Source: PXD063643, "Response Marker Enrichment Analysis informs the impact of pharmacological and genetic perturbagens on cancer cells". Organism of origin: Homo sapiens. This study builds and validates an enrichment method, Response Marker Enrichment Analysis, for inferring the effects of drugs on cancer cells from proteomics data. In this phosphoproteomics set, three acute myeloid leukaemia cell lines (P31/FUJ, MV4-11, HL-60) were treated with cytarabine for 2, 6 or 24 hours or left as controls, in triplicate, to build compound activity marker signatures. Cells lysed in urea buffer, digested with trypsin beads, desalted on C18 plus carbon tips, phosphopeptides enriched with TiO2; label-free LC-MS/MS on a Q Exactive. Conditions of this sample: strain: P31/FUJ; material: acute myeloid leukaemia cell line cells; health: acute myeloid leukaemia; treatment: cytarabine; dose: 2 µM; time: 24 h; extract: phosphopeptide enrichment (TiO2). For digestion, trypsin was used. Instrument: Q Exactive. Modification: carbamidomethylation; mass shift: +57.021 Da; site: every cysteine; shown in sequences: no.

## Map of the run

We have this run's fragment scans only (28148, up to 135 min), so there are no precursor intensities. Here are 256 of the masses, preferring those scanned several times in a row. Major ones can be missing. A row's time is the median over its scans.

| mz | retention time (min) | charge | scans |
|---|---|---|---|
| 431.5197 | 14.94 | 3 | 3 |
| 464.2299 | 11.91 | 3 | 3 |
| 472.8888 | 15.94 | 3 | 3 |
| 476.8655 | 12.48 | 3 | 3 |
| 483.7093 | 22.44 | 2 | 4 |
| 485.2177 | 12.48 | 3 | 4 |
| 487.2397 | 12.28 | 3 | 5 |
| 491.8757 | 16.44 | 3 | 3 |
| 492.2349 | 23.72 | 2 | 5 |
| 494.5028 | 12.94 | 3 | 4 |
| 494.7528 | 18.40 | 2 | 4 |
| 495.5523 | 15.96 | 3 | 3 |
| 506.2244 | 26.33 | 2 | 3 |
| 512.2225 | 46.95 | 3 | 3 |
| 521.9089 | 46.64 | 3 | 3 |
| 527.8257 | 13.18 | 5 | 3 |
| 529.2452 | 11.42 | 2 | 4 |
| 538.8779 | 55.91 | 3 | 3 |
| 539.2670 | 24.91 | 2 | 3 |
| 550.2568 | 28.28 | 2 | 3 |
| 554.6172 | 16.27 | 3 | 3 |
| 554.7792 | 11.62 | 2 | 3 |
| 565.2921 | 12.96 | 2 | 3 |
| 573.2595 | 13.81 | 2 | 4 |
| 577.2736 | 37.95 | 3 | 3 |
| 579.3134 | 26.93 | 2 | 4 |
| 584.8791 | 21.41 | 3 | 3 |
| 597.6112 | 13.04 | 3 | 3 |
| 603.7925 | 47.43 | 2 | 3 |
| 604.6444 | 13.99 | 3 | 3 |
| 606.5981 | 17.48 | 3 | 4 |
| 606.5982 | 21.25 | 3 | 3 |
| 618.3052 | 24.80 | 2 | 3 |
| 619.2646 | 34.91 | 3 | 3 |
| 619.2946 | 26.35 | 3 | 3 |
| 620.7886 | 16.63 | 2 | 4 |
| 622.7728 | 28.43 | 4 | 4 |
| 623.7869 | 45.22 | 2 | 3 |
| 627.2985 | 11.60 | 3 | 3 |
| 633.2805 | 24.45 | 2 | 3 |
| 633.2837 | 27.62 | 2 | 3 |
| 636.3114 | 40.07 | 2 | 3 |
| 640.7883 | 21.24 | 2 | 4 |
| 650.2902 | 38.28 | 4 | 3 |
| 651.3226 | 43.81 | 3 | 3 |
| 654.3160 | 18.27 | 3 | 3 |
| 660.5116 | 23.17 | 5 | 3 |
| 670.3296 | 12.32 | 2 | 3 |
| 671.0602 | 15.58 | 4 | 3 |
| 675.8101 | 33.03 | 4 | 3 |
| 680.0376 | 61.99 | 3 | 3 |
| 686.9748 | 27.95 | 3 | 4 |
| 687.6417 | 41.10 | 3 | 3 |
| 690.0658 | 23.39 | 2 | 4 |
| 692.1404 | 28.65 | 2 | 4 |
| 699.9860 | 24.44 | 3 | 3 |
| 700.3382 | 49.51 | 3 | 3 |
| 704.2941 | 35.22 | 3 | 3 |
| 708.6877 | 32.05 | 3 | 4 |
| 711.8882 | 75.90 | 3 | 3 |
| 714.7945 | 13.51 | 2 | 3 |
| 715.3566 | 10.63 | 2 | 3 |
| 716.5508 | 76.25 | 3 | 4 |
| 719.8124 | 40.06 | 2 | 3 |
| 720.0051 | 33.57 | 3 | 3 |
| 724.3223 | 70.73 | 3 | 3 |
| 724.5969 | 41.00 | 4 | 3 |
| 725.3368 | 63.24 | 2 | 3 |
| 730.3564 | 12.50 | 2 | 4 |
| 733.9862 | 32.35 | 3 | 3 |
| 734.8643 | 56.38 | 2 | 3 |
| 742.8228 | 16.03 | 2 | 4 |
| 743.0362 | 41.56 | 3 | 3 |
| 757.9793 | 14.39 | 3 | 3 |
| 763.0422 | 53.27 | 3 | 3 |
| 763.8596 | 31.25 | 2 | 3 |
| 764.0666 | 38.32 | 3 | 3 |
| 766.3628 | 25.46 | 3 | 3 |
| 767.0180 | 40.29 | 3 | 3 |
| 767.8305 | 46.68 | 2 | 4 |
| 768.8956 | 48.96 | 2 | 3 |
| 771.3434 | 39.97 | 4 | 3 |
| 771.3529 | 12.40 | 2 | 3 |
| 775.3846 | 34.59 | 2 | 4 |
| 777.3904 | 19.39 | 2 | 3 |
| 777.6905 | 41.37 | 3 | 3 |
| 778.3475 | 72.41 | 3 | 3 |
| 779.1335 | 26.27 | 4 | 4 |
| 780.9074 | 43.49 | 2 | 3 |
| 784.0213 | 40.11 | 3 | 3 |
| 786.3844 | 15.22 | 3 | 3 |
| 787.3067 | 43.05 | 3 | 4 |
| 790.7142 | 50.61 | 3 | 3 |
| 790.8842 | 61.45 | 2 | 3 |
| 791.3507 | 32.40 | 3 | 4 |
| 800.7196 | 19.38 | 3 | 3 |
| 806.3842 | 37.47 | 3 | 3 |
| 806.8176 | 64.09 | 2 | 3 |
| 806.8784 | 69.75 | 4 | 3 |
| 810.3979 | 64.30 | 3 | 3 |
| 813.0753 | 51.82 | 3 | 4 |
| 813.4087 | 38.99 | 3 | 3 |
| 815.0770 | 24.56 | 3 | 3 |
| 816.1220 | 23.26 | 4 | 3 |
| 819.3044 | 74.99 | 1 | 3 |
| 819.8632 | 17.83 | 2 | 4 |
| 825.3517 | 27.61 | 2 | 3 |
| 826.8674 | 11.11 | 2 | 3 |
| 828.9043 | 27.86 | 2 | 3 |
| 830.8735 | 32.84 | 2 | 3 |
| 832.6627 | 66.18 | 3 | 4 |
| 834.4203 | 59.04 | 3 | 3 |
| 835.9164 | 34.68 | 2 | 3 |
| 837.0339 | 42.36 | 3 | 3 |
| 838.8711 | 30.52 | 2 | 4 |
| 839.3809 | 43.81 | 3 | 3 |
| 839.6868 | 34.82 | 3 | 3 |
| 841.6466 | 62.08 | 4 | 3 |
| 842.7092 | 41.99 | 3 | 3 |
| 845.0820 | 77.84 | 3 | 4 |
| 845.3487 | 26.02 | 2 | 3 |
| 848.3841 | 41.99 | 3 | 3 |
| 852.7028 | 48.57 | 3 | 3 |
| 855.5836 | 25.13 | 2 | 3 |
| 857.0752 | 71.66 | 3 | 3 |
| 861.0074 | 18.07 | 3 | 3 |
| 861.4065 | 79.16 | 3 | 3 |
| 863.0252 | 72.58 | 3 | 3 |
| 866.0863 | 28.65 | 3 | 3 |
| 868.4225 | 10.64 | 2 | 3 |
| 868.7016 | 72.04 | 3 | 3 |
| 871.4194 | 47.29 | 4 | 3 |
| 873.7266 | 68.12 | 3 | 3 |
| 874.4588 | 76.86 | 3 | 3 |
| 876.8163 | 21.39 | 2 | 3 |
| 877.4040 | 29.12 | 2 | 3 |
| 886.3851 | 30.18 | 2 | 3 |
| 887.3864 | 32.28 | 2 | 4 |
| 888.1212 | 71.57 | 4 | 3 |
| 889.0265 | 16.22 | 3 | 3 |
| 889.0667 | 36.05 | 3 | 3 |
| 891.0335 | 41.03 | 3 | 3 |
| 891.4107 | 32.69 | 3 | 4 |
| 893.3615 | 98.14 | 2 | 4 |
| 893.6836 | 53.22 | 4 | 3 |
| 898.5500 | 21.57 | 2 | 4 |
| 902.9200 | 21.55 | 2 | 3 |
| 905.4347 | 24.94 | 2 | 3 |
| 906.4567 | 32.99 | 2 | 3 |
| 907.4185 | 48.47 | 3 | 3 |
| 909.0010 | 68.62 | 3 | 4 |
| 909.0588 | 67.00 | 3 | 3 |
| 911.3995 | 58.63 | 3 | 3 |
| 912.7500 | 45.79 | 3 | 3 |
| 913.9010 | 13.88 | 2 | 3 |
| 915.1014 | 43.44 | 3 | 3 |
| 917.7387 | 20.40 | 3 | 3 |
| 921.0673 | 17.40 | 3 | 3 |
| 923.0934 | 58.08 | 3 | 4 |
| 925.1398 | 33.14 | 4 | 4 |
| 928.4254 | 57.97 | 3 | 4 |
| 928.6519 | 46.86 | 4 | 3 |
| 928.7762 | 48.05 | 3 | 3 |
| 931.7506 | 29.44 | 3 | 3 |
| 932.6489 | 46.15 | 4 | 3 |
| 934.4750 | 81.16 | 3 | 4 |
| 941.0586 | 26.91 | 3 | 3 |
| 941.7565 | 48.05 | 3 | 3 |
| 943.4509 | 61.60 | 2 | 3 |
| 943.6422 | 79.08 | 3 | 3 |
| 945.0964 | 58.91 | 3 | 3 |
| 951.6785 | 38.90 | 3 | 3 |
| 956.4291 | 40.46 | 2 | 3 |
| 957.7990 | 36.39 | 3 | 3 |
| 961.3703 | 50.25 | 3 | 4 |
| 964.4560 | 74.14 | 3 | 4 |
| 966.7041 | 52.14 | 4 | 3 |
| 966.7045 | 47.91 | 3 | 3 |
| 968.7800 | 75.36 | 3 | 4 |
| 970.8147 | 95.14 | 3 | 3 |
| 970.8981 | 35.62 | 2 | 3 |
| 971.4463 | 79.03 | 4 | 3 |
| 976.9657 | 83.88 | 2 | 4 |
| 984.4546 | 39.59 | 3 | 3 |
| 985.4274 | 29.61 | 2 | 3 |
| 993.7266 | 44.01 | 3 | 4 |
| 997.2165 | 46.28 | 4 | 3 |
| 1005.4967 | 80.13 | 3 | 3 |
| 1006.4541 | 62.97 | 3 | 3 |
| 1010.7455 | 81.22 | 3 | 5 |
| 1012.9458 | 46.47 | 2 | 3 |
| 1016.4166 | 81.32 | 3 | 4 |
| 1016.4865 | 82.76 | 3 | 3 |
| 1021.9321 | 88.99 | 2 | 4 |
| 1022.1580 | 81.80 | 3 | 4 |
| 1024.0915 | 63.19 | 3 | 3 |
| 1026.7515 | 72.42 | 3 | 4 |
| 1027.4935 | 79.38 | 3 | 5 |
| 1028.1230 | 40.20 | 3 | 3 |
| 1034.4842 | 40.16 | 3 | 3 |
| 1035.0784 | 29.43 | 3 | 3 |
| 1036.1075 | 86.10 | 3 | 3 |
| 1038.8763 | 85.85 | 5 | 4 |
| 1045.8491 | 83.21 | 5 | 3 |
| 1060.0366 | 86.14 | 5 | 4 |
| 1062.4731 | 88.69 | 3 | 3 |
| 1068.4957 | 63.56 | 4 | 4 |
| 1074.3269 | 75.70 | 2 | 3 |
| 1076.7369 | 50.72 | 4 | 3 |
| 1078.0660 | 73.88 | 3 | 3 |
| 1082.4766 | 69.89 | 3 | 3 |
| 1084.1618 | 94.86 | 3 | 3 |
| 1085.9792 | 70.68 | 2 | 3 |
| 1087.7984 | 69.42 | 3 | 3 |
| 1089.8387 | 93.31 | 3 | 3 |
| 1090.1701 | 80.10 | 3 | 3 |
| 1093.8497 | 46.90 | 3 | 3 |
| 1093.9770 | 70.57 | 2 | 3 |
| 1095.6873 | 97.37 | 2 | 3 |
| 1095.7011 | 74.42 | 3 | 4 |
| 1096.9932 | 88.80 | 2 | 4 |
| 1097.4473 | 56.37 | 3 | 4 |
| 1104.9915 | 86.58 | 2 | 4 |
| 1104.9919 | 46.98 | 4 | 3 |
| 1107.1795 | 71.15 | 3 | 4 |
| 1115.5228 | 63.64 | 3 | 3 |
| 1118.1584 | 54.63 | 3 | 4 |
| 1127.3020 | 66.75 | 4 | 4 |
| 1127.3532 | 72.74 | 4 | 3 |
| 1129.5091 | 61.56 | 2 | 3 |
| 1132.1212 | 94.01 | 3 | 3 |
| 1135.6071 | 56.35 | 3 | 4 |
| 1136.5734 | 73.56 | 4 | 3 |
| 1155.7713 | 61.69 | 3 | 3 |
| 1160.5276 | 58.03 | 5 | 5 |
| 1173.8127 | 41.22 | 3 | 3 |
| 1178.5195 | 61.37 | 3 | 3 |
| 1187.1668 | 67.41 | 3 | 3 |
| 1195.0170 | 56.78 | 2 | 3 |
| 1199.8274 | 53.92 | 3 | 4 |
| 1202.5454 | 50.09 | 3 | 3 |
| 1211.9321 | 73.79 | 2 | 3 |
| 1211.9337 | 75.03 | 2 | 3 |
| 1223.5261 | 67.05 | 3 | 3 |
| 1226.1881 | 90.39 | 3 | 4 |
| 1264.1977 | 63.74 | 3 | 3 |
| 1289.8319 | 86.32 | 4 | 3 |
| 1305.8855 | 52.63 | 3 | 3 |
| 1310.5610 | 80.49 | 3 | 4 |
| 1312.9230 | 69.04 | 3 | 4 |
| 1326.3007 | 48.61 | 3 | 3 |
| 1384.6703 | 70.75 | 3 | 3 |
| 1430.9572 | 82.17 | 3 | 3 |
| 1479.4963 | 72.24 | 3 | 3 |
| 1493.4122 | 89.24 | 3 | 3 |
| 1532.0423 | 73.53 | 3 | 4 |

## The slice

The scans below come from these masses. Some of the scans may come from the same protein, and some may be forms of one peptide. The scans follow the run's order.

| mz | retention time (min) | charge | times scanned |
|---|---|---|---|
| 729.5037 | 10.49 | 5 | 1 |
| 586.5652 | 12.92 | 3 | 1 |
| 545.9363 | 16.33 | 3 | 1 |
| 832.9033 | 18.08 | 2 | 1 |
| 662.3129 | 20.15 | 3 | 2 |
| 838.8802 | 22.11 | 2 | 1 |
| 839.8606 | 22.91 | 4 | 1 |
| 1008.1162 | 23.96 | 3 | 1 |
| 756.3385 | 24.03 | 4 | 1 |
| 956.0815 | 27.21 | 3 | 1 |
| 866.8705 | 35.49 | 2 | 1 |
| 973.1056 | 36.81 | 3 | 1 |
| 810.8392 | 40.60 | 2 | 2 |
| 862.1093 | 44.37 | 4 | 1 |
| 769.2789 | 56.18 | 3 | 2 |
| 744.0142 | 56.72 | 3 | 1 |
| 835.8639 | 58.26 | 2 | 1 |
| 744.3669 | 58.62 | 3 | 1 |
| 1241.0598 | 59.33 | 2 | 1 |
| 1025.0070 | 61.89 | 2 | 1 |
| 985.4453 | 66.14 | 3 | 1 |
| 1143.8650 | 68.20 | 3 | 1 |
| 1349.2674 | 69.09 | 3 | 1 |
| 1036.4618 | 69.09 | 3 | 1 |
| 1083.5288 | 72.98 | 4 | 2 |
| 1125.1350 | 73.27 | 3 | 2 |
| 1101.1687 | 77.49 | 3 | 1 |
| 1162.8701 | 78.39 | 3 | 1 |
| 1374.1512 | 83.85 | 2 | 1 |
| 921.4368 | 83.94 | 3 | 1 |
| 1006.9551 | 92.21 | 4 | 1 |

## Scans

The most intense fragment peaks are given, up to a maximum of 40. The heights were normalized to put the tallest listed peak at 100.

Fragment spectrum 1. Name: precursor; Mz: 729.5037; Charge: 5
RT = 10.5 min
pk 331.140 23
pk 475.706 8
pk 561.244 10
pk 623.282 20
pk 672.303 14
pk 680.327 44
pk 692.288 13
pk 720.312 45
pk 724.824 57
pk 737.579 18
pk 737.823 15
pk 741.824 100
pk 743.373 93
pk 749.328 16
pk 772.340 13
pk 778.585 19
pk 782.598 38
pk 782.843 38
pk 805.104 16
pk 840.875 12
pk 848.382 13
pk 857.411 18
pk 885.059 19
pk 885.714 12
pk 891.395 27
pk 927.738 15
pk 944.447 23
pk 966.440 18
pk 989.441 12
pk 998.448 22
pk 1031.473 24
Sequence: DGGTSYS(ph)PQENSHNHSALHSSNSHSSNPSNNPSK via the M+1 peak [less likely] or DGGTS(ph)YSPQENSHNHSALHSSNSHSSNPSNNPSK via the M+1 peak [less likely] or DGGTSYSPQENSHNHS(ph)ALHSSNSHSSNPSNNPSK via the M+1 peak [less likely]
The doubt is over which residue is modified.
Marked peaks for the leading candidate: 743.373: y7; 857.411: y8; 944.447: y9; 1031.473: y10; 772.340: y15(2+); 840.875: y16(2+); 720.312: y14-NH3(2+)

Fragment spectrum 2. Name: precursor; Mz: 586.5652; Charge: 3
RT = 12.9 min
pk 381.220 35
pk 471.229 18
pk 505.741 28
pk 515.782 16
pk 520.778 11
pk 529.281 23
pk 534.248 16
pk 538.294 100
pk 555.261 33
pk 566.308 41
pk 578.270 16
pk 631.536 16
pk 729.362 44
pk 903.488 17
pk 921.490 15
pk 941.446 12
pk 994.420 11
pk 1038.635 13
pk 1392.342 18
Sequence: ADM(ox)TASGS(ph)PDYGQPHK [highly likely]
Marked peaks: 381.220: y3; 566.308: y5; 729.362: y6; 941.446: y8; 471.229: y8(2+); 505.741: y9-H3PO4(2+); 534.248: y10-H3PO4(2+)

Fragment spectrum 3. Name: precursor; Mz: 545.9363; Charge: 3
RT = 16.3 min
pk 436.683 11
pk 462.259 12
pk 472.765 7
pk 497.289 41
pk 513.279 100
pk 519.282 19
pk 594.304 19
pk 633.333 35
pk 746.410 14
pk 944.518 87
Sequence: RPRDS(ph)PTLSNSGIR [about even]
Marked peaks: 633.333: y6; 746.410: y7; 944.518: y9; 472.765: y9(2+); 594.304: b5-H3PO4; 513.279: p-H3PO4(3+)

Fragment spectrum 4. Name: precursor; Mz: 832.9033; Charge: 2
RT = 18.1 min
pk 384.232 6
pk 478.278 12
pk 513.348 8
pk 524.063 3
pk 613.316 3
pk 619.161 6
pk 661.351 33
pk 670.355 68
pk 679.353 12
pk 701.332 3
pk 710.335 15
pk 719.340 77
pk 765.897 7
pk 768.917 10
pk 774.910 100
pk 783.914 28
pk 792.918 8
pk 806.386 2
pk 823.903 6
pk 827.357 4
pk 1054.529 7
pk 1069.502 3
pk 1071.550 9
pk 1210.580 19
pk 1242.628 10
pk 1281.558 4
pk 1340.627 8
Sequence: no reliable match

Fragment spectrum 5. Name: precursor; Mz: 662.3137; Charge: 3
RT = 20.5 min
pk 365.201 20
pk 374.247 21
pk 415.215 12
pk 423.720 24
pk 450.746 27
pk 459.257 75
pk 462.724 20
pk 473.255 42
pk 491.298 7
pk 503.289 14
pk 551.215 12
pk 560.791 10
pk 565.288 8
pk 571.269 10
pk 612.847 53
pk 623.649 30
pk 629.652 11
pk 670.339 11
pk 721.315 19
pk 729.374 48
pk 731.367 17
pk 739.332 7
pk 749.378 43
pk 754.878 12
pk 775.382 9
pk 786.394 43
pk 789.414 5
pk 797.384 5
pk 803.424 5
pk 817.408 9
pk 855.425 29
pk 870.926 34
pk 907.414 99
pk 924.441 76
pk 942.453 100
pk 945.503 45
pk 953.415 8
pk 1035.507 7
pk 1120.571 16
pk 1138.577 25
Sequence: KFSKEEPVSS(ph)GPEEAVGK [highly likely] or KFSKEEPVS(ph)SGPEEAVGK [less likely]
The doubt is over which residue is modified.
Marked peaks for the leading candidate: 374.247: y4; 503.289: y5; 729.374: y7; 786.394: y8; 953.415: y9; 491.298: b4; 749.378: b6; 423.720: b7(2+); 945.503: b8; 473.255: b8(2+); 855.425: y9-H3PO4; 942.453: y10-H3PO4; 1138.577: y12-H3PO4; 731.367: b6-H2O; 415.215: b7-NH3(2+); 870.926: b17-H3PO4(2+); 629.652: p-H3PO4(3+)

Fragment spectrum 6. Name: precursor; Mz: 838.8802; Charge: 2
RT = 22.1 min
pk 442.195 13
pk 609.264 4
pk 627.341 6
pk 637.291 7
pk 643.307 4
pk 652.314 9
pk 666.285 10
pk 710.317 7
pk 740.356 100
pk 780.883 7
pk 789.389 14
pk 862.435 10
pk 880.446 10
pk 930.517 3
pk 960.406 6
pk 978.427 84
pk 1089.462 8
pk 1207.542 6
Sequence: GSLPDTQPSQGPST(ph)PK [more likely than not] or GSLPDTQPSQGPS(ph)TPK [less likely]
The doubt is over which residue is modified.
Marked peaks for the leading candidate: 609.264: y5; 666.285: y6; 978.427: y9; 1207.542: y11; 710.317: y13(2+); 880.446: y9-H3PO4; 960.406: y9-H2O; 1089.462: y10-NH3; 442.195: internal-PDTQ

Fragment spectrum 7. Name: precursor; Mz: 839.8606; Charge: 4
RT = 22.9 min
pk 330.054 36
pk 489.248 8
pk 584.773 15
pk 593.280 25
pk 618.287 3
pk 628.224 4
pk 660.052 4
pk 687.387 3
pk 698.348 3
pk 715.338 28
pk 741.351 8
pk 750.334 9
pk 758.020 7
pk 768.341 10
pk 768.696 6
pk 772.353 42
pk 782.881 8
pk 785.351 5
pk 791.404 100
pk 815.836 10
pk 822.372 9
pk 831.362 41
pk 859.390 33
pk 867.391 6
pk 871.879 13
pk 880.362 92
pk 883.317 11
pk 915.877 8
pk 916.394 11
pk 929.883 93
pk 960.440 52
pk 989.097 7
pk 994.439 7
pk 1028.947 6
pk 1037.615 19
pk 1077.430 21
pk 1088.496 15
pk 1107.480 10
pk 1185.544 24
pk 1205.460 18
Sequence: RSS(ph)EEVDGQHPAQEEVPESPQTSGPEAENR [about even] or RS(ph)SEEVDGQHPAQEEVPESPQTSGPEAENR [about even]
The doubt is over which residue is modified.
Marked peaks for the leading candidate: 489.248: y4; 618.287: y5; 715.338: y6; 772.353: y7; 859.390: y8; 960.440: y9; 1088.496: y10; 1185.544: y11; 593.280: y11(2+); 883.317: b7; 1205.460: b10; 815.836: b14(2+); 880.362: b15(2+); 929.883: b16(2+); 584.773: y11-NH3(2+); 785.351: b7-H3PO4; 1107.480: b10-H3PO4; 831.362: b15-H3PO4(2+); 1077.430: b19-H2O(2+)

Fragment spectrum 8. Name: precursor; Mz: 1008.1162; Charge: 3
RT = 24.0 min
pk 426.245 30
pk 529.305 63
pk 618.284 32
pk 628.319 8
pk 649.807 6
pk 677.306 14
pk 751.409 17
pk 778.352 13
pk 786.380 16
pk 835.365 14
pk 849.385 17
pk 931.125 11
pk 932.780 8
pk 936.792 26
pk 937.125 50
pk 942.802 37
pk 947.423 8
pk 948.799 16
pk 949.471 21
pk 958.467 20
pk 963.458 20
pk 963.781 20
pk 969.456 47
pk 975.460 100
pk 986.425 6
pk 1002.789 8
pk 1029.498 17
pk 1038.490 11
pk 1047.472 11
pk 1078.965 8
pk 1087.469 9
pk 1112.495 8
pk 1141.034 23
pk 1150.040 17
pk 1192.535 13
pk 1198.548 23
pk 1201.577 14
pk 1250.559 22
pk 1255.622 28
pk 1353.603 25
Sequence: RS(ph)SLPLDHGSPAQENPESEKSS(ph)PAVSR [less likely] or RSS(ph)LPLDHGSPAQENPESEKSS(ph)PAVSR [less likely] or RS(ph)SLPLDHGSPAQENPESEKS(ph)SPAVSR [less likely]
The doubt is over which residue is modified.
Marked peaks for the leading candidate: 529.305: y5; 1353.603: y12; 677.306: y12(2+); 1087.469: y20(2+); 849.385: b7; 649.807: b12(2+); 778.352: b14(2+); 835.365: b15(2+); 1255.622: y12-H3PO4; 628.319: y12-H3PO4(2+); 1038.490: y20-H3PO4(2+); 1078.965: y20-NH3(2+); 1192.535: y22-H2O(2+); 426.245: b4-H3PO4; 751.409: b7-H3PO4; 1112.495: b10-H2O; 786.380: b15-H3PO4(2+); 1198.548: b22-H3PO4(2+); 975.460: p-H3PO4(3+)

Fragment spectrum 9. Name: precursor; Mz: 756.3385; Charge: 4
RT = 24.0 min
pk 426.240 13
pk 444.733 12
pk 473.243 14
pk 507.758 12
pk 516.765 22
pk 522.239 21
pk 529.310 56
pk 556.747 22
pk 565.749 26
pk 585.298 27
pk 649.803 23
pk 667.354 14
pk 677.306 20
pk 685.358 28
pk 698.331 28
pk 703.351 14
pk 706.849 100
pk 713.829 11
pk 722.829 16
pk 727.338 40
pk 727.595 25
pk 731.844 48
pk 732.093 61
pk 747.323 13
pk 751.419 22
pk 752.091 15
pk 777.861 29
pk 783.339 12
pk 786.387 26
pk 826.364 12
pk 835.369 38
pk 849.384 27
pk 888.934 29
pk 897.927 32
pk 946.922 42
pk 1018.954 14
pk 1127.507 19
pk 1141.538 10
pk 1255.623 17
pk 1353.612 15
Sequence: RSS(ph)LPLDHGSPAQENPESEKSS(ph)PAVSR [about even] or RS(ph)SLPLDHGSPAQENPESEKSS(ph)PAVSR [less likely] or RSS(ph)LPLDHGSPAQENPESEKS(ph)SPAVSR [less likely] or RS(ph)SLPLDHGSPAQENPESEKS(ph)SPAVSR [less likely]
The doubt is over which residue is modified.
Marked peaks for the leading candidate: 529.310: y5; 783.339: y7; 1127.507: y10; 1353.612: y12; 677.306: y12(2+); 946.922: y17(2+); 1018.954: y19(2+); 849.384: b7; 522.239: b9(2+); 565.749: b10(2+); 649.803: b12(2+); 713.829: b13(2+); 835.369: b15(2+); 685.358: y7-H3PO4; 1255.623: y12-H3PO4; 897.927: y17-H3PO4(2+); 426.240: b4-H3PO4; 751.419: b7-H3PO4; 444.733: b8-H3PO4(2+); 473.243: b9-H3PO4(2+); 516.765: b10-H3PO4(2+); 556.747: b10-H2O(2+); 786.387: b15-H3PO4(2+); 826.364: b15-H2O(2+); 731.844: p-H3PO4(4+); 752.091: p-NH3(4+); 732.093: p-H3PO4(4+) M+1

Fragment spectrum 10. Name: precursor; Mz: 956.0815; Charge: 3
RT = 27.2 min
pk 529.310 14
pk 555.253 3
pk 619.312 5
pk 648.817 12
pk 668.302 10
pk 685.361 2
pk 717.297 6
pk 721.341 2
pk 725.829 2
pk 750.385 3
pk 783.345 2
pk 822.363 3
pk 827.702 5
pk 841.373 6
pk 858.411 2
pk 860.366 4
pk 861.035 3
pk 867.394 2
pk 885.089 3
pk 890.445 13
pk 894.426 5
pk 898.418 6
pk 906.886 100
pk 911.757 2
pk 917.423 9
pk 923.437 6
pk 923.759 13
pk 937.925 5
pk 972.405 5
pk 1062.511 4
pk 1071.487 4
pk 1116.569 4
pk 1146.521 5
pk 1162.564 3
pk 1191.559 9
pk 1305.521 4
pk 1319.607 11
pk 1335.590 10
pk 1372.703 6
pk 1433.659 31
Sequence: SSLPLDHGSPAQENPES(ph)EKSS(ph)PAVSR [more likely than not] or SSLPLDHGSPAQENPES(ph)EKS(ph)SPAVSR [less likely]
The doubt is over which residue is modified.
Marked peaks for the leading candidate: 529.310: y5; 783.345: y7; 717.297: y12(2+); 860.366: y23(3+); 750.385: b7; 894.426: b9; 1062.511: b11; 1319.607: b13; 1433.659: b14; 685.361: y7-H3PO4; 555.253: y10-H3PO4(2+); 1335.590: y12-H3PO4; 668.302: y12-H3PO4(2+); 937.925: y17-H3PO4(2+); 923.437: p-H3PO4(3+)

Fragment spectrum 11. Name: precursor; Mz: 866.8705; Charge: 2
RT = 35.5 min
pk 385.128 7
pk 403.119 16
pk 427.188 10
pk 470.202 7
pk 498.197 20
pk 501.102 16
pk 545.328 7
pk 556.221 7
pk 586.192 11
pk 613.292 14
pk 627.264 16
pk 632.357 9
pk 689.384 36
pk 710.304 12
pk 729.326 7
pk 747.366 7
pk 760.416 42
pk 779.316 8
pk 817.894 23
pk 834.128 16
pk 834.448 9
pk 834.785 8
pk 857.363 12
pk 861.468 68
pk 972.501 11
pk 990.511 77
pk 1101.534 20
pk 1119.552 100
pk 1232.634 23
Sequence: MS(ph)SDLEETAGSTSIPK [highly likely] or MSS(ph)DLEETAGSTSIPK [less likely]
The doubt is over which residue is modified.
Marked peaks for the leading candidate: 545.328: y5; 632.357: y6; 689.384: y7; 760.416: y8; 861.468: y9; 990.511: y10; 1119.552: y11; 1232.634: y12; 501.102: b4; 972.501: y10-H2O; 1101.534: y11-H2O; 817.894: p-H3PO4(2+)

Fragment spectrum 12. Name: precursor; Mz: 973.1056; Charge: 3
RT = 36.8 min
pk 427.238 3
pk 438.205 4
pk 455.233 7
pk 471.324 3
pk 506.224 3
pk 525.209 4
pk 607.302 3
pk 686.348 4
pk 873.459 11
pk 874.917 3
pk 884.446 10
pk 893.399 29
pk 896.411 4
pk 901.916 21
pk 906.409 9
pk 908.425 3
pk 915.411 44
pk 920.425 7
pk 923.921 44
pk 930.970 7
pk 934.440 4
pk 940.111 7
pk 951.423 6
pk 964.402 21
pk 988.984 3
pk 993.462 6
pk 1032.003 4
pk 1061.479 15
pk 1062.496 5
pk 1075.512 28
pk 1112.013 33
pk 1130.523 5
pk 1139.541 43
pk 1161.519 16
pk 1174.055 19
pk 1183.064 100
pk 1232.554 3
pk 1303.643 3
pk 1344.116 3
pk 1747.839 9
Sequence: TGS(ph)NISGASSDISLDEQYKHQLEETK [about even] or T(ph)GSNISGASSDISLDEQYKHQLEETK [less likely] or TGSNIS(ph)GASSDISLDEQYKHQLEETK [less likely]
The doubt is over which residue is modified.
Marked peaks for the leading candidate: 884.446: y7; 1303.643: y10; 1747.839: y14; 930.970: y15(2+); 1032.003: y17(2+); 1075.512: y18(2+); 1139.541: y20(2+); 1183.064: y21(2+); 1130.523: y20-H2O(2+); 1174.055: y21-H2O(2+)

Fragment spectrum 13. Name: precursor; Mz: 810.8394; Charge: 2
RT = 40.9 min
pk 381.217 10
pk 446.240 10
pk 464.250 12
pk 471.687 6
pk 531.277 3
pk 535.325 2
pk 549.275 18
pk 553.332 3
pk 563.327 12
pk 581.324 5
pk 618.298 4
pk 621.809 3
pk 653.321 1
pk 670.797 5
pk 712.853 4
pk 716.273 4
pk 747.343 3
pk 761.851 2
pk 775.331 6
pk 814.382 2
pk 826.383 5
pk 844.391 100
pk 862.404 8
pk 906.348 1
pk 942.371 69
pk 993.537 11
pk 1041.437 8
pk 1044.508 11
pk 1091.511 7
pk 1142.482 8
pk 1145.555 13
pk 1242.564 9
Sequence: S(ph)LPTTVPES(ph)PNYR [almost certain]
Marked peaks: 549.275: y4; 716.273: y5; 942.371: y7; 471.687: y7(2+); 1041.437: y8; 1142.482: y9; 670.797: y11(2+); 618.298: y5-H3PO4; 747.343: y6-H3PO4; 844.391: y7-H3PO4; 1044.508: y9-H3PO4; 1145.555: y10-H3PO4; 621.809: y11-H3PO4(2+); 581.324: b6-H3PO4; 761.851: p-H3PO4(2+)

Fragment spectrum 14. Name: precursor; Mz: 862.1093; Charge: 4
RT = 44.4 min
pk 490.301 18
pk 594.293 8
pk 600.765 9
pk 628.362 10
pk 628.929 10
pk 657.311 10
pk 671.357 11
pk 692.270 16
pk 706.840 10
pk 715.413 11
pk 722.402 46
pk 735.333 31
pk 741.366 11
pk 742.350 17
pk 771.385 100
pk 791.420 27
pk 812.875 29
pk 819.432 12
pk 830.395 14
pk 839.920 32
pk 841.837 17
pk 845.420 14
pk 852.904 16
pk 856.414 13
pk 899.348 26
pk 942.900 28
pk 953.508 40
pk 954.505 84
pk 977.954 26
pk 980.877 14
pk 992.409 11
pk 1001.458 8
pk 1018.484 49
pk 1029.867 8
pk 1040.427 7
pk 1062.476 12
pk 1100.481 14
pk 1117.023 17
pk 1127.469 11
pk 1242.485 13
Sequence: GVKPVFSIGDEEEYDT(ph)DEIDSSSMSDDDRK [more likely than not] or GVKPVFSIGDEEEY(ph)DTDEIDSSSMSDDDRK [less likely]
The doubt is over which residue is modified.
Marked peaks for the leading candidate: 735.333: y6; 1040.427: y9; 1127.469: y10; 1242.485: y11; 1029.867: y17(2+); 715.413: b7; 841.837: y15-H3PO4(2+); 899.348: y16-H3PO4(2+); 980.877: y17-H3PO4(2+)

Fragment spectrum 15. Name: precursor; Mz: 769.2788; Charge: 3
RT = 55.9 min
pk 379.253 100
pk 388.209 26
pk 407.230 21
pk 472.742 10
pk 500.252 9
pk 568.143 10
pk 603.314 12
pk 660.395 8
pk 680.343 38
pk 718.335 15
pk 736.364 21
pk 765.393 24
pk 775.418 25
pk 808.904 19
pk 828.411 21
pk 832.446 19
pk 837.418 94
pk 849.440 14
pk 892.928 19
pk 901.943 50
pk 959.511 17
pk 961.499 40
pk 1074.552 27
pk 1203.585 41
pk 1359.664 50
Sequence: none found

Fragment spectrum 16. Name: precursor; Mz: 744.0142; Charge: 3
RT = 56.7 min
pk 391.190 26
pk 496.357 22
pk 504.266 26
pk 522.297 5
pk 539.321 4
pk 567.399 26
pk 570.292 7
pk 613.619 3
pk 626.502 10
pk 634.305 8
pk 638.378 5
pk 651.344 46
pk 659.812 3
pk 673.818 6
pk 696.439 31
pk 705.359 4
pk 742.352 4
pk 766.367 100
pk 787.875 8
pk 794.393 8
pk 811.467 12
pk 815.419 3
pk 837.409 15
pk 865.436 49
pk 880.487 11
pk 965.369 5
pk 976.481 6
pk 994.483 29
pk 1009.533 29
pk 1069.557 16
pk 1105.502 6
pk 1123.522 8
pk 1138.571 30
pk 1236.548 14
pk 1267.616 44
Sequence: RLLLAEDS(ph)EEEVDFLSER [almost certain]
Marked peaks: 391.190: y3; 651.344: y5; 766.367: y6; 865.436: y7; 994.483: y8; 1123.522: y9; 496.357: b4; 567.399: b5; 696.439: b6; 811.467: b7; 1236.548: b10; 976.481: y8-H2O; 1105.502: y9-H2O; 880.487: b8-H3PO4; 1009.533: b9-H3PO4; 1138.571: b10-H3PO4; 1267.616: b11-H3PO4; 634.305: b11-H3PO4(2+)

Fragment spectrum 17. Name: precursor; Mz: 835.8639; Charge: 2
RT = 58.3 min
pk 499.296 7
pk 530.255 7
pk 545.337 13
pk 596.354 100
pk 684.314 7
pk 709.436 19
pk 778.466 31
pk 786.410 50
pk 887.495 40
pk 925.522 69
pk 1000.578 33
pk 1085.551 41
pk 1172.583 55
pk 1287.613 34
Sequence: GDLDSCFS(ph)LPNIPR [almost certain]
Marked peaks: 499.296: y4; 596.354: y5; 709.436: y6; 778.466: y7-H3PO4; 925.522: y8-H3PO4; 1085.551: y9-H3PO4; 1172.583: y10-H3PO4; 1287.613: y11-H3PO4

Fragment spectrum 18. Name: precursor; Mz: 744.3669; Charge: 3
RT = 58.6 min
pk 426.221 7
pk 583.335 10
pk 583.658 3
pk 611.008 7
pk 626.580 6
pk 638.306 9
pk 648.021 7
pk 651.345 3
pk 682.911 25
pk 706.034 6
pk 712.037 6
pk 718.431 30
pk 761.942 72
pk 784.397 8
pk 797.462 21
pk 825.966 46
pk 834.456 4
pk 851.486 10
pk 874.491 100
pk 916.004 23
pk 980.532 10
Sequence: (ac)-MET(ph)PGASASSLLLPAASRPPR [highly likely]
Marked peaks: 851.486: y8; 682.911: y13(2+); 718.431: y14(2+); 761.942: y15(2+); 797.462: y16(2+); 825.966: y17(2+); 874.491: y18(2+); 583.335: y18(3+); 834.456: y8-NH3; 916.004: y19-H3PO4(2+); 980.532: y20-H3PO4(2+)

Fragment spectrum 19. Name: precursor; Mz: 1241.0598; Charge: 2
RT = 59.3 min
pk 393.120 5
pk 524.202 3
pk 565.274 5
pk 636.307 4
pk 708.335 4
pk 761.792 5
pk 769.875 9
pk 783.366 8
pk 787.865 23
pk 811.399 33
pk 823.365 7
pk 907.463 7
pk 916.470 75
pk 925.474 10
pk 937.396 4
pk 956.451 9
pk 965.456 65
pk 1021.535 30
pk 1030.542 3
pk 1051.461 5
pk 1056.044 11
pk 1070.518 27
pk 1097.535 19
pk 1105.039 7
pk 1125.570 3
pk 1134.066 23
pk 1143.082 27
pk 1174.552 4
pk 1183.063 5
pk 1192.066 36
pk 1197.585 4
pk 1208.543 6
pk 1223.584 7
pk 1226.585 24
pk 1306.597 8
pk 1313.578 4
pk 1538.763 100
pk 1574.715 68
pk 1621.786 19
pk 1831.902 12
Sequence: SSS(ph)PIPLT(ph)PSKEGSAVFAGFEGR [more likely than not] or S(ph)SSPIPLT(ph)PSKEGSAVFAGFEGR [less likely]
The doubt is over which residue is modified.
Marked peaks for the leading candidate: 565.274: y5; 636.307: y6; 783.366: y7; 1097.535: y11; 1226.585: y12; 1538.763: y15; 769.875: y15(2+); 965.456: y18(2+); 1070.518: y20(2+); 1621.786: y16-H3PO4; 811.399: y16-H3PO4(2+); 1831.902: y18-H3PO4; 916.470: y18-H3PO4(2+); 956.451: y18-H2O(2+); 1021.535: y20-H3PO4(2+); 1105.039: y21-H3PO4(2+); 1192.066: p-H3PO4(2+)

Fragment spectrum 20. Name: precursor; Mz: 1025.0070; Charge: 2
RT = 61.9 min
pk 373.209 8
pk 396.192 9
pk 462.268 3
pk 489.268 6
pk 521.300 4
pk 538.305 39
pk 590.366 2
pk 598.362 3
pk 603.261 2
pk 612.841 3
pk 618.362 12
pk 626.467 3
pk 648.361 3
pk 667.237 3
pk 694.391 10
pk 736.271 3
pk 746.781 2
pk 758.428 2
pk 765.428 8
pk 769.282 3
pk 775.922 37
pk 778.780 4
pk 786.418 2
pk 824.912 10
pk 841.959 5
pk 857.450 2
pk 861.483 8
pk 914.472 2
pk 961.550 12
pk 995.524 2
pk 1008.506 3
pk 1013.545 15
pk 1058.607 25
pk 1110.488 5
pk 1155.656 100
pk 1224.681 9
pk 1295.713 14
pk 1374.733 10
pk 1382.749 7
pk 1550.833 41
Sequence: ATDIPASAS(ph)PPPVAGVPFFK [almost certain]
Marked peaks: 538.305: y4; 694.391: y6; 765.428: y7; 961.550: y9; 1058.607: y10; 1155.656: y11; 824.912: y16(2+); 1224.681: y12-H3PO4; 612.841: y12-H3PO4(2+); 1295.713: y13-H3PO4; 648.361: y13-H3PO4(2+); 1382.749: y14-H3PO4; 1550.833: y16-H3PO4; 775.922: y16-H3PO4(2+); 462.268: internal-PPPVA

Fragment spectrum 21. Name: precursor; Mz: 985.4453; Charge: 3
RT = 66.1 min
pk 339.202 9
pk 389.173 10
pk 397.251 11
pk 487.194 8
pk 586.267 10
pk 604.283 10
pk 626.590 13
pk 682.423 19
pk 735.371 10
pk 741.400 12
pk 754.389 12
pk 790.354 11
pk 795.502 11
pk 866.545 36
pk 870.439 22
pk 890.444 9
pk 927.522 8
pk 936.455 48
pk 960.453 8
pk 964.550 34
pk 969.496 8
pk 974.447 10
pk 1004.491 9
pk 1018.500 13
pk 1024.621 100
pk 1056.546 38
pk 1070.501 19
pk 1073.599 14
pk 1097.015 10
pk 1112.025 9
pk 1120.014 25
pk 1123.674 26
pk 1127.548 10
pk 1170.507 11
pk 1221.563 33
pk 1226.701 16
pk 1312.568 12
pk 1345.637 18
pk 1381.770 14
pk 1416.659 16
Sequence: SQASMVINS(ph)DTDDEEEVSAALTLAHLK [about even] or SQASMVINSDT(ph)DDEEEVSAALTLAHLK [less likely]
The doubt is over which residue is modified.
Marked peaks for the leading candidate: 397.251: y3; 682.423: y6; 795.502: y7; 866.545: y8; 1024.621: y10; 1123.674: y11; 1381.770: y13; 604.283: b6; 1070.501: y20-H3PO4(2+); 487.194: b5-H2O; 586.267: b6-H2O

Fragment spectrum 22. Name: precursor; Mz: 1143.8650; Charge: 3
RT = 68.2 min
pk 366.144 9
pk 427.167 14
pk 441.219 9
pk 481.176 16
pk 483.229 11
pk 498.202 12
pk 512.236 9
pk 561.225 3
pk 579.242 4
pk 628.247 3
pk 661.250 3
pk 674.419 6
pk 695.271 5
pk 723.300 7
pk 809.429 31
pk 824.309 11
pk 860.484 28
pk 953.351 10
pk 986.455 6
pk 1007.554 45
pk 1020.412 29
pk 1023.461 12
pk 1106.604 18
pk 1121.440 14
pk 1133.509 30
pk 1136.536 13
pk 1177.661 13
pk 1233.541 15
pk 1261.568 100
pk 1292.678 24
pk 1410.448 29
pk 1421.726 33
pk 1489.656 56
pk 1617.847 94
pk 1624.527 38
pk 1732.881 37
Sequence: KS(ph)STGS(ph)ISNVLFSTQDPVEDAVFGEATNLKK [less likely] or KS(ph)S(ph)TGSISNVLFSTQDPVEDAVFGEATNLKK [less likely] or KSS(ph)TGS(ph)ISNVLFSTQDPVEDAVFGEATNLKK [less likely] or KS(ph)STGSIS(ph)NVLFSTQDPVEDAVFGEATNLKK [less likely]
The doubt is over which residue is modified.
Marked peaks for the leading candidate: 674.419: y6; 860.484: y8; 1007.554: y9; 1177.661: y11; 1292.678: y12; 1421.726: y13; 1617.847: y15; 809.429: y15(2+); 1732.881: y16; 1121.440: b10; 561.225: b10(2+); 723.300: b7-H3PO4; 1023.461: b10-H3PO4; 512.236: b10-H3PO4(2+); 1136.536: b11-H3PO4

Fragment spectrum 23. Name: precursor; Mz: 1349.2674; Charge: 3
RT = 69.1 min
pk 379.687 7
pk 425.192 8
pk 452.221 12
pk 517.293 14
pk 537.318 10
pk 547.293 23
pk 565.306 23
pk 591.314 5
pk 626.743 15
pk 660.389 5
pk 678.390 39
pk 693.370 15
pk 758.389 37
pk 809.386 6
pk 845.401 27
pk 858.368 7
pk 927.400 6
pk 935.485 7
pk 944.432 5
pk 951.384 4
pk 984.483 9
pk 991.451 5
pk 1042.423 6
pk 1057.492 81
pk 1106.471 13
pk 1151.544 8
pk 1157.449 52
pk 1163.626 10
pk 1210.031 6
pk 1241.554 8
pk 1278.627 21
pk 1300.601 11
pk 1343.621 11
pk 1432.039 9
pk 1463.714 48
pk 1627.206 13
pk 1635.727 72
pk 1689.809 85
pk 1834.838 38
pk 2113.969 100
Sequence: LHNSIIPDVLEEDEDDPES(ph)EPEGQDIDELYHFVK [highly likely]
Marked peaks: 693.370: y5; 935.485: y7; 1163.626: y9; 1278.627: y10; 1463.714: y12; 1689.809: y14; 845.401: y14(2+); 1106.471: y18(2+); 452.221: b4; 565.306: b5; 678.390: b6; 1834.838: b16; 944.432: y16-H3PO4(2+); 2113.969: y18-H3PO4; 1057.492: y18-H3PO4(2+); 1635.727: y28-H3PO4(2+); 547.293: b5-H2O; 660.389: b6-H2O

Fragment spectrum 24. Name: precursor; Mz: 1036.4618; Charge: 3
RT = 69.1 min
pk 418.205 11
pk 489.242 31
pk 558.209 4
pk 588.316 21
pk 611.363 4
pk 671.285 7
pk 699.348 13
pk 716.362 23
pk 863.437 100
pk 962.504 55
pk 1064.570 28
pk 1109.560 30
Sequence: ITVNPDS(ph)EELFSDNENNFVFQVANER [less likely] or ITVNPDSEELFS(ph)DNENNFVFQVANER [less likely] or IT(ph)VNPDSEELFSDNENNFVFQVANER [less likely]
The doubt is over which residue is modified.
Marked peaks for the leading candidate: 418.205: y3; 489.242: y4; 588.316: y5; 716.362: y6; 863.437: y7; 962.504: y8; 1109.560: y9; 699.348: y6-NH3

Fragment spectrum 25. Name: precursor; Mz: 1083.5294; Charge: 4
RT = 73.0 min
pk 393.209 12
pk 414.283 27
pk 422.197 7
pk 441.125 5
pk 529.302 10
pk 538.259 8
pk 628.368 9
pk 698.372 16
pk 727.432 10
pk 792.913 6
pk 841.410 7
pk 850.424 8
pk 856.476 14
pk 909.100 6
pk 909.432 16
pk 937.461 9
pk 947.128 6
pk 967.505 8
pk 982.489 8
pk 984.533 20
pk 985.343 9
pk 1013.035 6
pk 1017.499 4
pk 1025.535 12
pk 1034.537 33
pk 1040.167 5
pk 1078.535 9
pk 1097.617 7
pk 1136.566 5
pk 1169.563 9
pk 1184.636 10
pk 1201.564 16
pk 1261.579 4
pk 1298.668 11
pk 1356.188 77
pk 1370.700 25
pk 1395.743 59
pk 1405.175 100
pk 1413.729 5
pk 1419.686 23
Sequence: S(ph)HSVGGPLQNIDFTQRPFHGIS(ph)TVSLPNSLQEVVDPLGK [less likely] or S(ph)HSVGGPLQNIDFTQRPFHGIST(ph)VSLPNSLQEVVDPLGK [less likely] or SHS(ph)VGGPLQNIDFTQRPFHGIS(ph)TVSLPNSLQEVVDPLGK [less likely] or S(ph)HS(ph)VGGPLQNIDFTQRPFHGISTVSLPNSLQEVVDPLGK [less likely]
The doubt is over which residue is modified.
Marked peaks for the leading candidate: 529.302: y5; 628.368: y6; 727.432: y7; 856.476: y8; 984.533: y9; 1097.617: y10; 1184.636: y11; 1395.743: y13; 698.372: y13(2+); 909.432: b16(2+); 967.505: y9-NH3; 982.489: b18-H3PO4(2+); 1419.686: b26-H3PO4(2+)

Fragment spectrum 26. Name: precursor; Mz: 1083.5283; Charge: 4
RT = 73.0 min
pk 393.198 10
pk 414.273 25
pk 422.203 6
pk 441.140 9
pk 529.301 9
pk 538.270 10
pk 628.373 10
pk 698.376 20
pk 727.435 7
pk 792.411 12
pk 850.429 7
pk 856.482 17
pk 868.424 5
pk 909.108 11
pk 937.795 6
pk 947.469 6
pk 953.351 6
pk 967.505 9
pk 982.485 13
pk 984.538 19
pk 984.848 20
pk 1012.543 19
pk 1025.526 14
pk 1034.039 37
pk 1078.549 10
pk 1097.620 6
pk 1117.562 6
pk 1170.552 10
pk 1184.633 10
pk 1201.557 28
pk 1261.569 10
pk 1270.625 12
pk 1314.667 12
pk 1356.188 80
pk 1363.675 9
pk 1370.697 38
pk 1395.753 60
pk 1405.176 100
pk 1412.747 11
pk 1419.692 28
Sequence: S(ph)HSVGGPLQNIDFTQRPFHGIS(ph)TVSLPNSLQEVVDPLGK [less likely] or S(ph)HS(ph)VGGPLQNIDFTQRPFHGISTVSLPNSLQEVVDPLGK [less likely] or S(ph)HSVGGPLQNIDFTQRPFHGIST(ph)VSLPNSLQEVVDPLGK [less likely] or S(ph)HSVGGPLQNIDFT(ph)QRPFHGISTVSLPNSLQEVVDPLGK [less likely]
The doubt is over which residue is modified.
Marked peaks for the leading candidate: 414.273: y4; 529.301: y5; 628.373: y6; 727.435: y7; 856.482: y8; 984.538: y9; 1097.620: y10; 1184.633: y11; 1395.753: y13; 698.376: y13(2+); 1170.552: b11; 967.505: y9-NH3; 982.485: b18-H3PO4(2+); 1419.692: b26-H3PO4(2+)

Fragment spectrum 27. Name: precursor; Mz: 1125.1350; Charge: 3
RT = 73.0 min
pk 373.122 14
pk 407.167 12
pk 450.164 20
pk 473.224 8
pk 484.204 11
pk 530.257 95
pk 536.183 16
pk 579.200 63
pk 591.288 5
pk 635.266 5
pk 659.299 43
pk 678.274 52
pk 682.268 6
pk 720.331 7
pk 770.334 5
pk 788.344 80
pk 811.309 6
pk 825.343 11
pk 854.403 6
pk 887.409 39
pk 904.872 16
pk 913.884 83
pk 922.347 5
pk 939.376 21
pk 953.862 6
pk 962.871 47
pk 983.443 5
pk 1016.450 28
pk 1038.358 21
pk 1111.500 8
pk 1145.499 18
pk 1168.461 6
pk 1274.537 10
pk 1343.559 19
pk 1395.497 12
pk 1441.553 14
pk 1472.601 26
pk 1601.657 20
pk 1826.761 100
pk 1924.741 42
Sequence: no confident match

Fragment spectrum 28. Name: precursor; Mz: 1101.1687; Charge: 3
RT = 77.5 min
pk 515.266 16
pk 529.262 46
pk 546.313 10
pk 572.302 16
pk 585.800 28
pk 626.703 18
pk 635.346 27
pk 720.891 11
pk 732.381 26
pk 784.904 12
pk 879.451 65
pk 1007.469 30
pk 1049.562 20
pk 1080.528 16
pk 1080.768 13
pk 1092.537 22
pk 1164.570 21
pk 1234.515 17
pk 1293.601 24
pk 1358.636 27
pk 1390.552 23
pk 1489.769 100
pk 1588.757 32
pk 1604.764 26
Sequence: no reliable match

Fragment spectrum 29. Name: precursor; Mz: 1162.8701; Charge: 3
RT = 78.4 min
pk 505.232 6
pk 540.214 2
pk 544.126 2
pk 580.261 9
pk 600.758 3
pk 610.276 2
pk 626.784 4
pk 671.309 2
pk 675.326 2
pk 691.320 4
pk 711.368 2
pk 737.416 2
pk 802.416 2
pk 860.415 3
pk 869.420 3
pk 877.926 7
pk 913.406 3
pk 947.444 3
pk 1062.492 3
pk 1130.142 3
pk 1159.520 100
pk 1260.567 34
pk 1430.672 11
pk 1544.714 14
Sequence: QM(ox)DTVLSSS(ph)PDVLFDPINGLTPDEEALSNER via the M+1 peak [less likely] or QM(ox)DTVLS(ph)SSPDVLFDPINGLTPDEEALSNER via the M+1 peak [less likely] or QM(ox)DTVLSS(ph)SPDVLFDPINGLTPDEEALSNER via the M+1 peak [less likely] or QM(ox)DT(ph)VLSSSPDVLFDPINGLTPDEEALSNER via the M+1 peak [less likely]
The doubt is over which residue is modified.
Marked peaks for the leading candidate: 505.232: y4; 947.444: y8; 1159.520: y10; 580.261: y10(2+); 1260.567: y11; 1430.672: y13; 1544.714: y14; 877.926: y16(2+); 869.420: y16-NH3(2+)

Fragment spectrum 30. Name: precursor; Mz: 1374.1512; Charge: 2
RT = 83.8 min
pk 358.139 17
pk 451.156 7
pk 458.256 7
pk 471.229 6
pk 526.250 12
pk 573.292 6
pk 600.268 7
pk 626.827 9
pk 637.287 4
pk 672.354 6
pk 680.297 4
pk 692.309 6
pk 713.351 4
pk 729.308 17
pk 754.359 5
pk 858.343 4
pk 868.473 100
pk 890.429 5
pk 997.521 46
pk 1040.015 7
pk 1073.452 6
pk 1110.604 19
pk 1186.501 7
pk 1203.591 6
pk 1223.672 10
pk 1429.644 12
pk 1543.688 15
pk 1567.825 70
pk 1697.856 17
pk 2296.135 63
Sequence: SS(ph)PVPEMLEESQELLEPVVDDVPK via the M+1 peak [about even] or S(ph)SPVPEMLEESQELLEPVVDDVPK via the M+1 peak [less likely]
The doubt is over which residue is modified.
Marked peaks for the leading candidate: 458.256: y4; 573.292: y5; 672.354: y6; 868.473: y8; 997.521: y9; 1110.604: y10; 1223.672: y11; 1567.825: y14; 2296.135: y20; 451.156: b4; 358.139: internal-PEM; 471.229: internal-PEML; 526.250: internal-PVVDD; 600.268: internal-PEMLE; 729.308: internal-PEMLEE

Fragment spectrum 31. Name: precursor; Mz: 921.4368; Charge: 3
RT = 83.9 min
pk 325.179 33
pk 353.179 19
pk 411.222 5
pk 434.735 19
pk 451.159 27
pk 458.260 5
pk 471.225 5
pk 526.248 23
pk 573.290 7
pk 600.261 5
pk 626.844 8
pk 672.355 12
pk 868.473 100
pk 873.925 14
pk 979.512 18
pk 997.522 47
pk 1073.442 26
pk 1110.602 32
Sequence: SS(ph)PVPEM(ox)LEESQELLEPVVDDVPK [more likely than not] or S(ph)SPVPEM(ox)LEESQELLEPVVDDVPK [less likely]
The doubt is over which residue is modified.
Marked peaks for the leading candidate: 458.260: y4; 573.290: y5; 672.355: y6; 868.473: y8; 434.735: y8(2+); 997.522: y9; 1110.602: y10; 451.159: b4; 979.512: y9-H2O; 353.179: b4-H3PO4; 411.222: internal-PVVD; 526.248: internal-PVVDD

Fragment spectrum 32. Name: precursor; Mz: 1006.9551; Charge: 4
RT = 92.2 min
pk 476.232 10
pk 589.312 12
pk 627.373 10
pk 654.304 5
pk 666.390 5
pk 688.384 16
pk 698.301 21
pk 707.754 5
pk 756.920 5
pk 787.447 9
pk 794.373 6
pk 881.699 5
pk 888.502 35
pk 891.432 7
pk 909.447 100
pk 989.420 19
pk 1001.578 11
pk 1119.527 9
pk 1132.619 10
Sequence: LNTLEPLEDQDLPMNELDES(ph)EEEEMITVVLEEAK [about even] or LNT(ph)LEPLEDQDLPMNELDESEEEEMITVVLEEAK [less likely]
The doubt is over which residue is modified.
Marked peaks for the leading candidate: 476.232: y4; 589.312: y5; 688.384: y6; 787.447: y7; 888.502: y8; 1001.578: y9; 1132.619: y10

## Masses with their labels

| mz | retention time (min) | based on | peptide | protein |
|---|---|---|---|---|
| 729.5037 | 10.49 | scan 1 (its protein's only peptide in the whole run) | DGGTSYS(ph)PQENSHNHSALHSSNSHSSNPSNNPSK via the M+1 peak (only a guess) | WAC, if the peptide is right (rests on one peptide) |
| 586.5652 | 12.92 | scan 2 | ADM(ox)TASGS(ph)PDYGQPHK | FLI1 |
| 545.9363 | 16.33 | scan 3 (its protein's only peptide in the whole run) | RPRDS(ph)PTLSNSGIR (uncertain) | ATP13A1, if the peptide is right (rests on one peptide) |
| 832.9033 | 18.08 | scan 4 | no label | - |
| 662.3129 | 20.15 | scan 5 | KFSKEEPVSS(ph)GPEEAVGK (site uncertain) | NOP56 |
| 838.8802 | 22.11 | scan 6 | GSLPDTQPSQGPST(ph)PK (site uncertain) | KIF18B |
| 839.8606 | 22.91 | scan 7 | RSS(ph)EEVDGQHPAQEEVPESPQTSGPEAENR (site uncertain) | RCSD1 |
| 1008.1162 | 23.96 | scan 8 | RS(ph)SLPLDHGSPAQENPESEKSS(ph)PAVSR (only a guess) | DENND4C, if the peptide is right |
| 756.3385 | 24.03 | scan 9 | RSS(ph)LPLDHGSPAQENPESEKSS(ph)PAVSR (site uncertain) | DENND4C |
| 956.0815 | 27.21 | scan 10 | SSLPLDHGSPAQENPES(ph)EKSS(ph)PAVSR (site uncertain) | DENND4C |
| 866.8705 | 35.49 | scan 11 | MS(ph)SDLEETAGSTSIPK (site uncertain) | NOP56 |
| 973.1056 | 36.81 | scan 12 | TGS(ph)NISGASSDISLDEQYKHQLEETK (site uncertain) | OSBP |
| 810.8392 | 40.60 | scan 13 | S(ph)LPTTVPES(ph)PNYR | LARP1 |
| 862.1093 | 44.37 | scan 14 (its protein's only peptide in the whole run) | GVKPVFSIGDEEEYDT(ph)DEIDSSSMSDDDRK (site uncertain) | TBC1D23 (rests on one peptide) |
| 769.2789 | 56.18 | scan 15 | no label | - |
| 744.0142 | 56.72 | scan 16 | RLLLAEDS(ph)EEEVDFLSER | MDC1 |
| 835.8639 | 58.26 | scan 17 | GDLDSCFS(ph)LPNIPR | DENND1C |
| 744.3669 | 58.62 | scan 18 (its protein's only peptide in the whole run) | (ac)-MET(ph)PGASASSLLLPAASRPPR | ESS2 (rests on one peptide) |
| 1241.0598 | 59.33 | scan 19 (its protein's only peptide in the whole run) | SSS(ph)PIPLT(ph)PSKEGSAVFAGFEGR (site uncertain) | MSL3 (rests on one peptide) |
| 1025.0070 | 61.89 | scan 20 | ATDIPASAS(ph)PPPVAGVPFFK | ZNF687 |
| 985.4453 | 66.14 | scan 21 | SQASMVINS(ph)DTDDEEEVSAALTLAHLK (site uncertain) | MDC1 |
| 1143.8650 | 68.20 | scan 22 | KS(ph)STGS(ph)ISNVLFSTQDPVEDAVFGEATNLKK (only a guess) | DENND4C, if the peptide is right |
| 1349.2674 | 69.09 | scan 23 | LHNSIIPDVLEEDEDDPES(ph)EPEGQDIDELYHFVK | SHPRH |
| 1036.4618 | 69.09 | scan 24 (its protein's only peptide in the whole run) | ITVNPDS(ph)EELFSDNENNFVFQVANER (site uncertain) | BRCA2 (rests on one peptide) |
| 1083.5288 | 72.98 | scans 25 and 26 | S(ph)HSVGGPLQNIDFTQRPFHGIS(ph)TVSLPNSLQEVVDPLGK (only a guess) | DENND4C, if the peptide is right |
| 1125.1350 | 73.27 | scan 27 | no label | - |
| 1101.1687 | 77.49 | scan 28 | no label | - |
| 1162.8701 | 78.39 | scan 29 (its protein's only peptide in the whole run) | QM(ox)DTVLSSS(ph)PDVLFDPINGLTPDEEALSNER via the M+1 peak (only a guess) | N4BP1, if the peptide is right (rests on one peptide) |
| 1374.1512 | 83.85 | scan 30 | SS(ph)PVPEMLEESQELLEPVVDDVPK via the M+1 peak (site uncertain) | DENND4C |
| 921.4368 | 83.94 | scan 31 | SS(ph)PVPEM(ox)LEESQELLEPVVDDVPK (site uncertain) | DENND4C |
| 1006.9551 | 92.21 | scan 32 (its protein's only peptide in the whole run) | LNTLEPLEDQDLPMNELDES(ph)EEEEMITVVLEEAK (only a guess) | LTV1, if the peptide is right (rests on one peptide) |

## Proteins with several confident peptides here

- Scans 5 and 11: 2 peptides of Nucleolar protein 56 (NOP56, O00567). These scans cover residues 518-533 and 561-578 of its 594 residues.
- Scans 9, 10, 30 and 31: 3 peptides of DENN domain-containing protein 4C (DENND4C, Q5VZ89). These scans cover residues 1125-1148 and 1276-1302 of its 1909 residues. Scans 8, 22, 25 and 26 may belong here too.
- Scans 16 and 21: 2 peptides of Mediator of DNA damage checkpoint protein 1 (MDC1, Q14676). These scans cover residues 161-178 and 394-420 of its 2089 residues.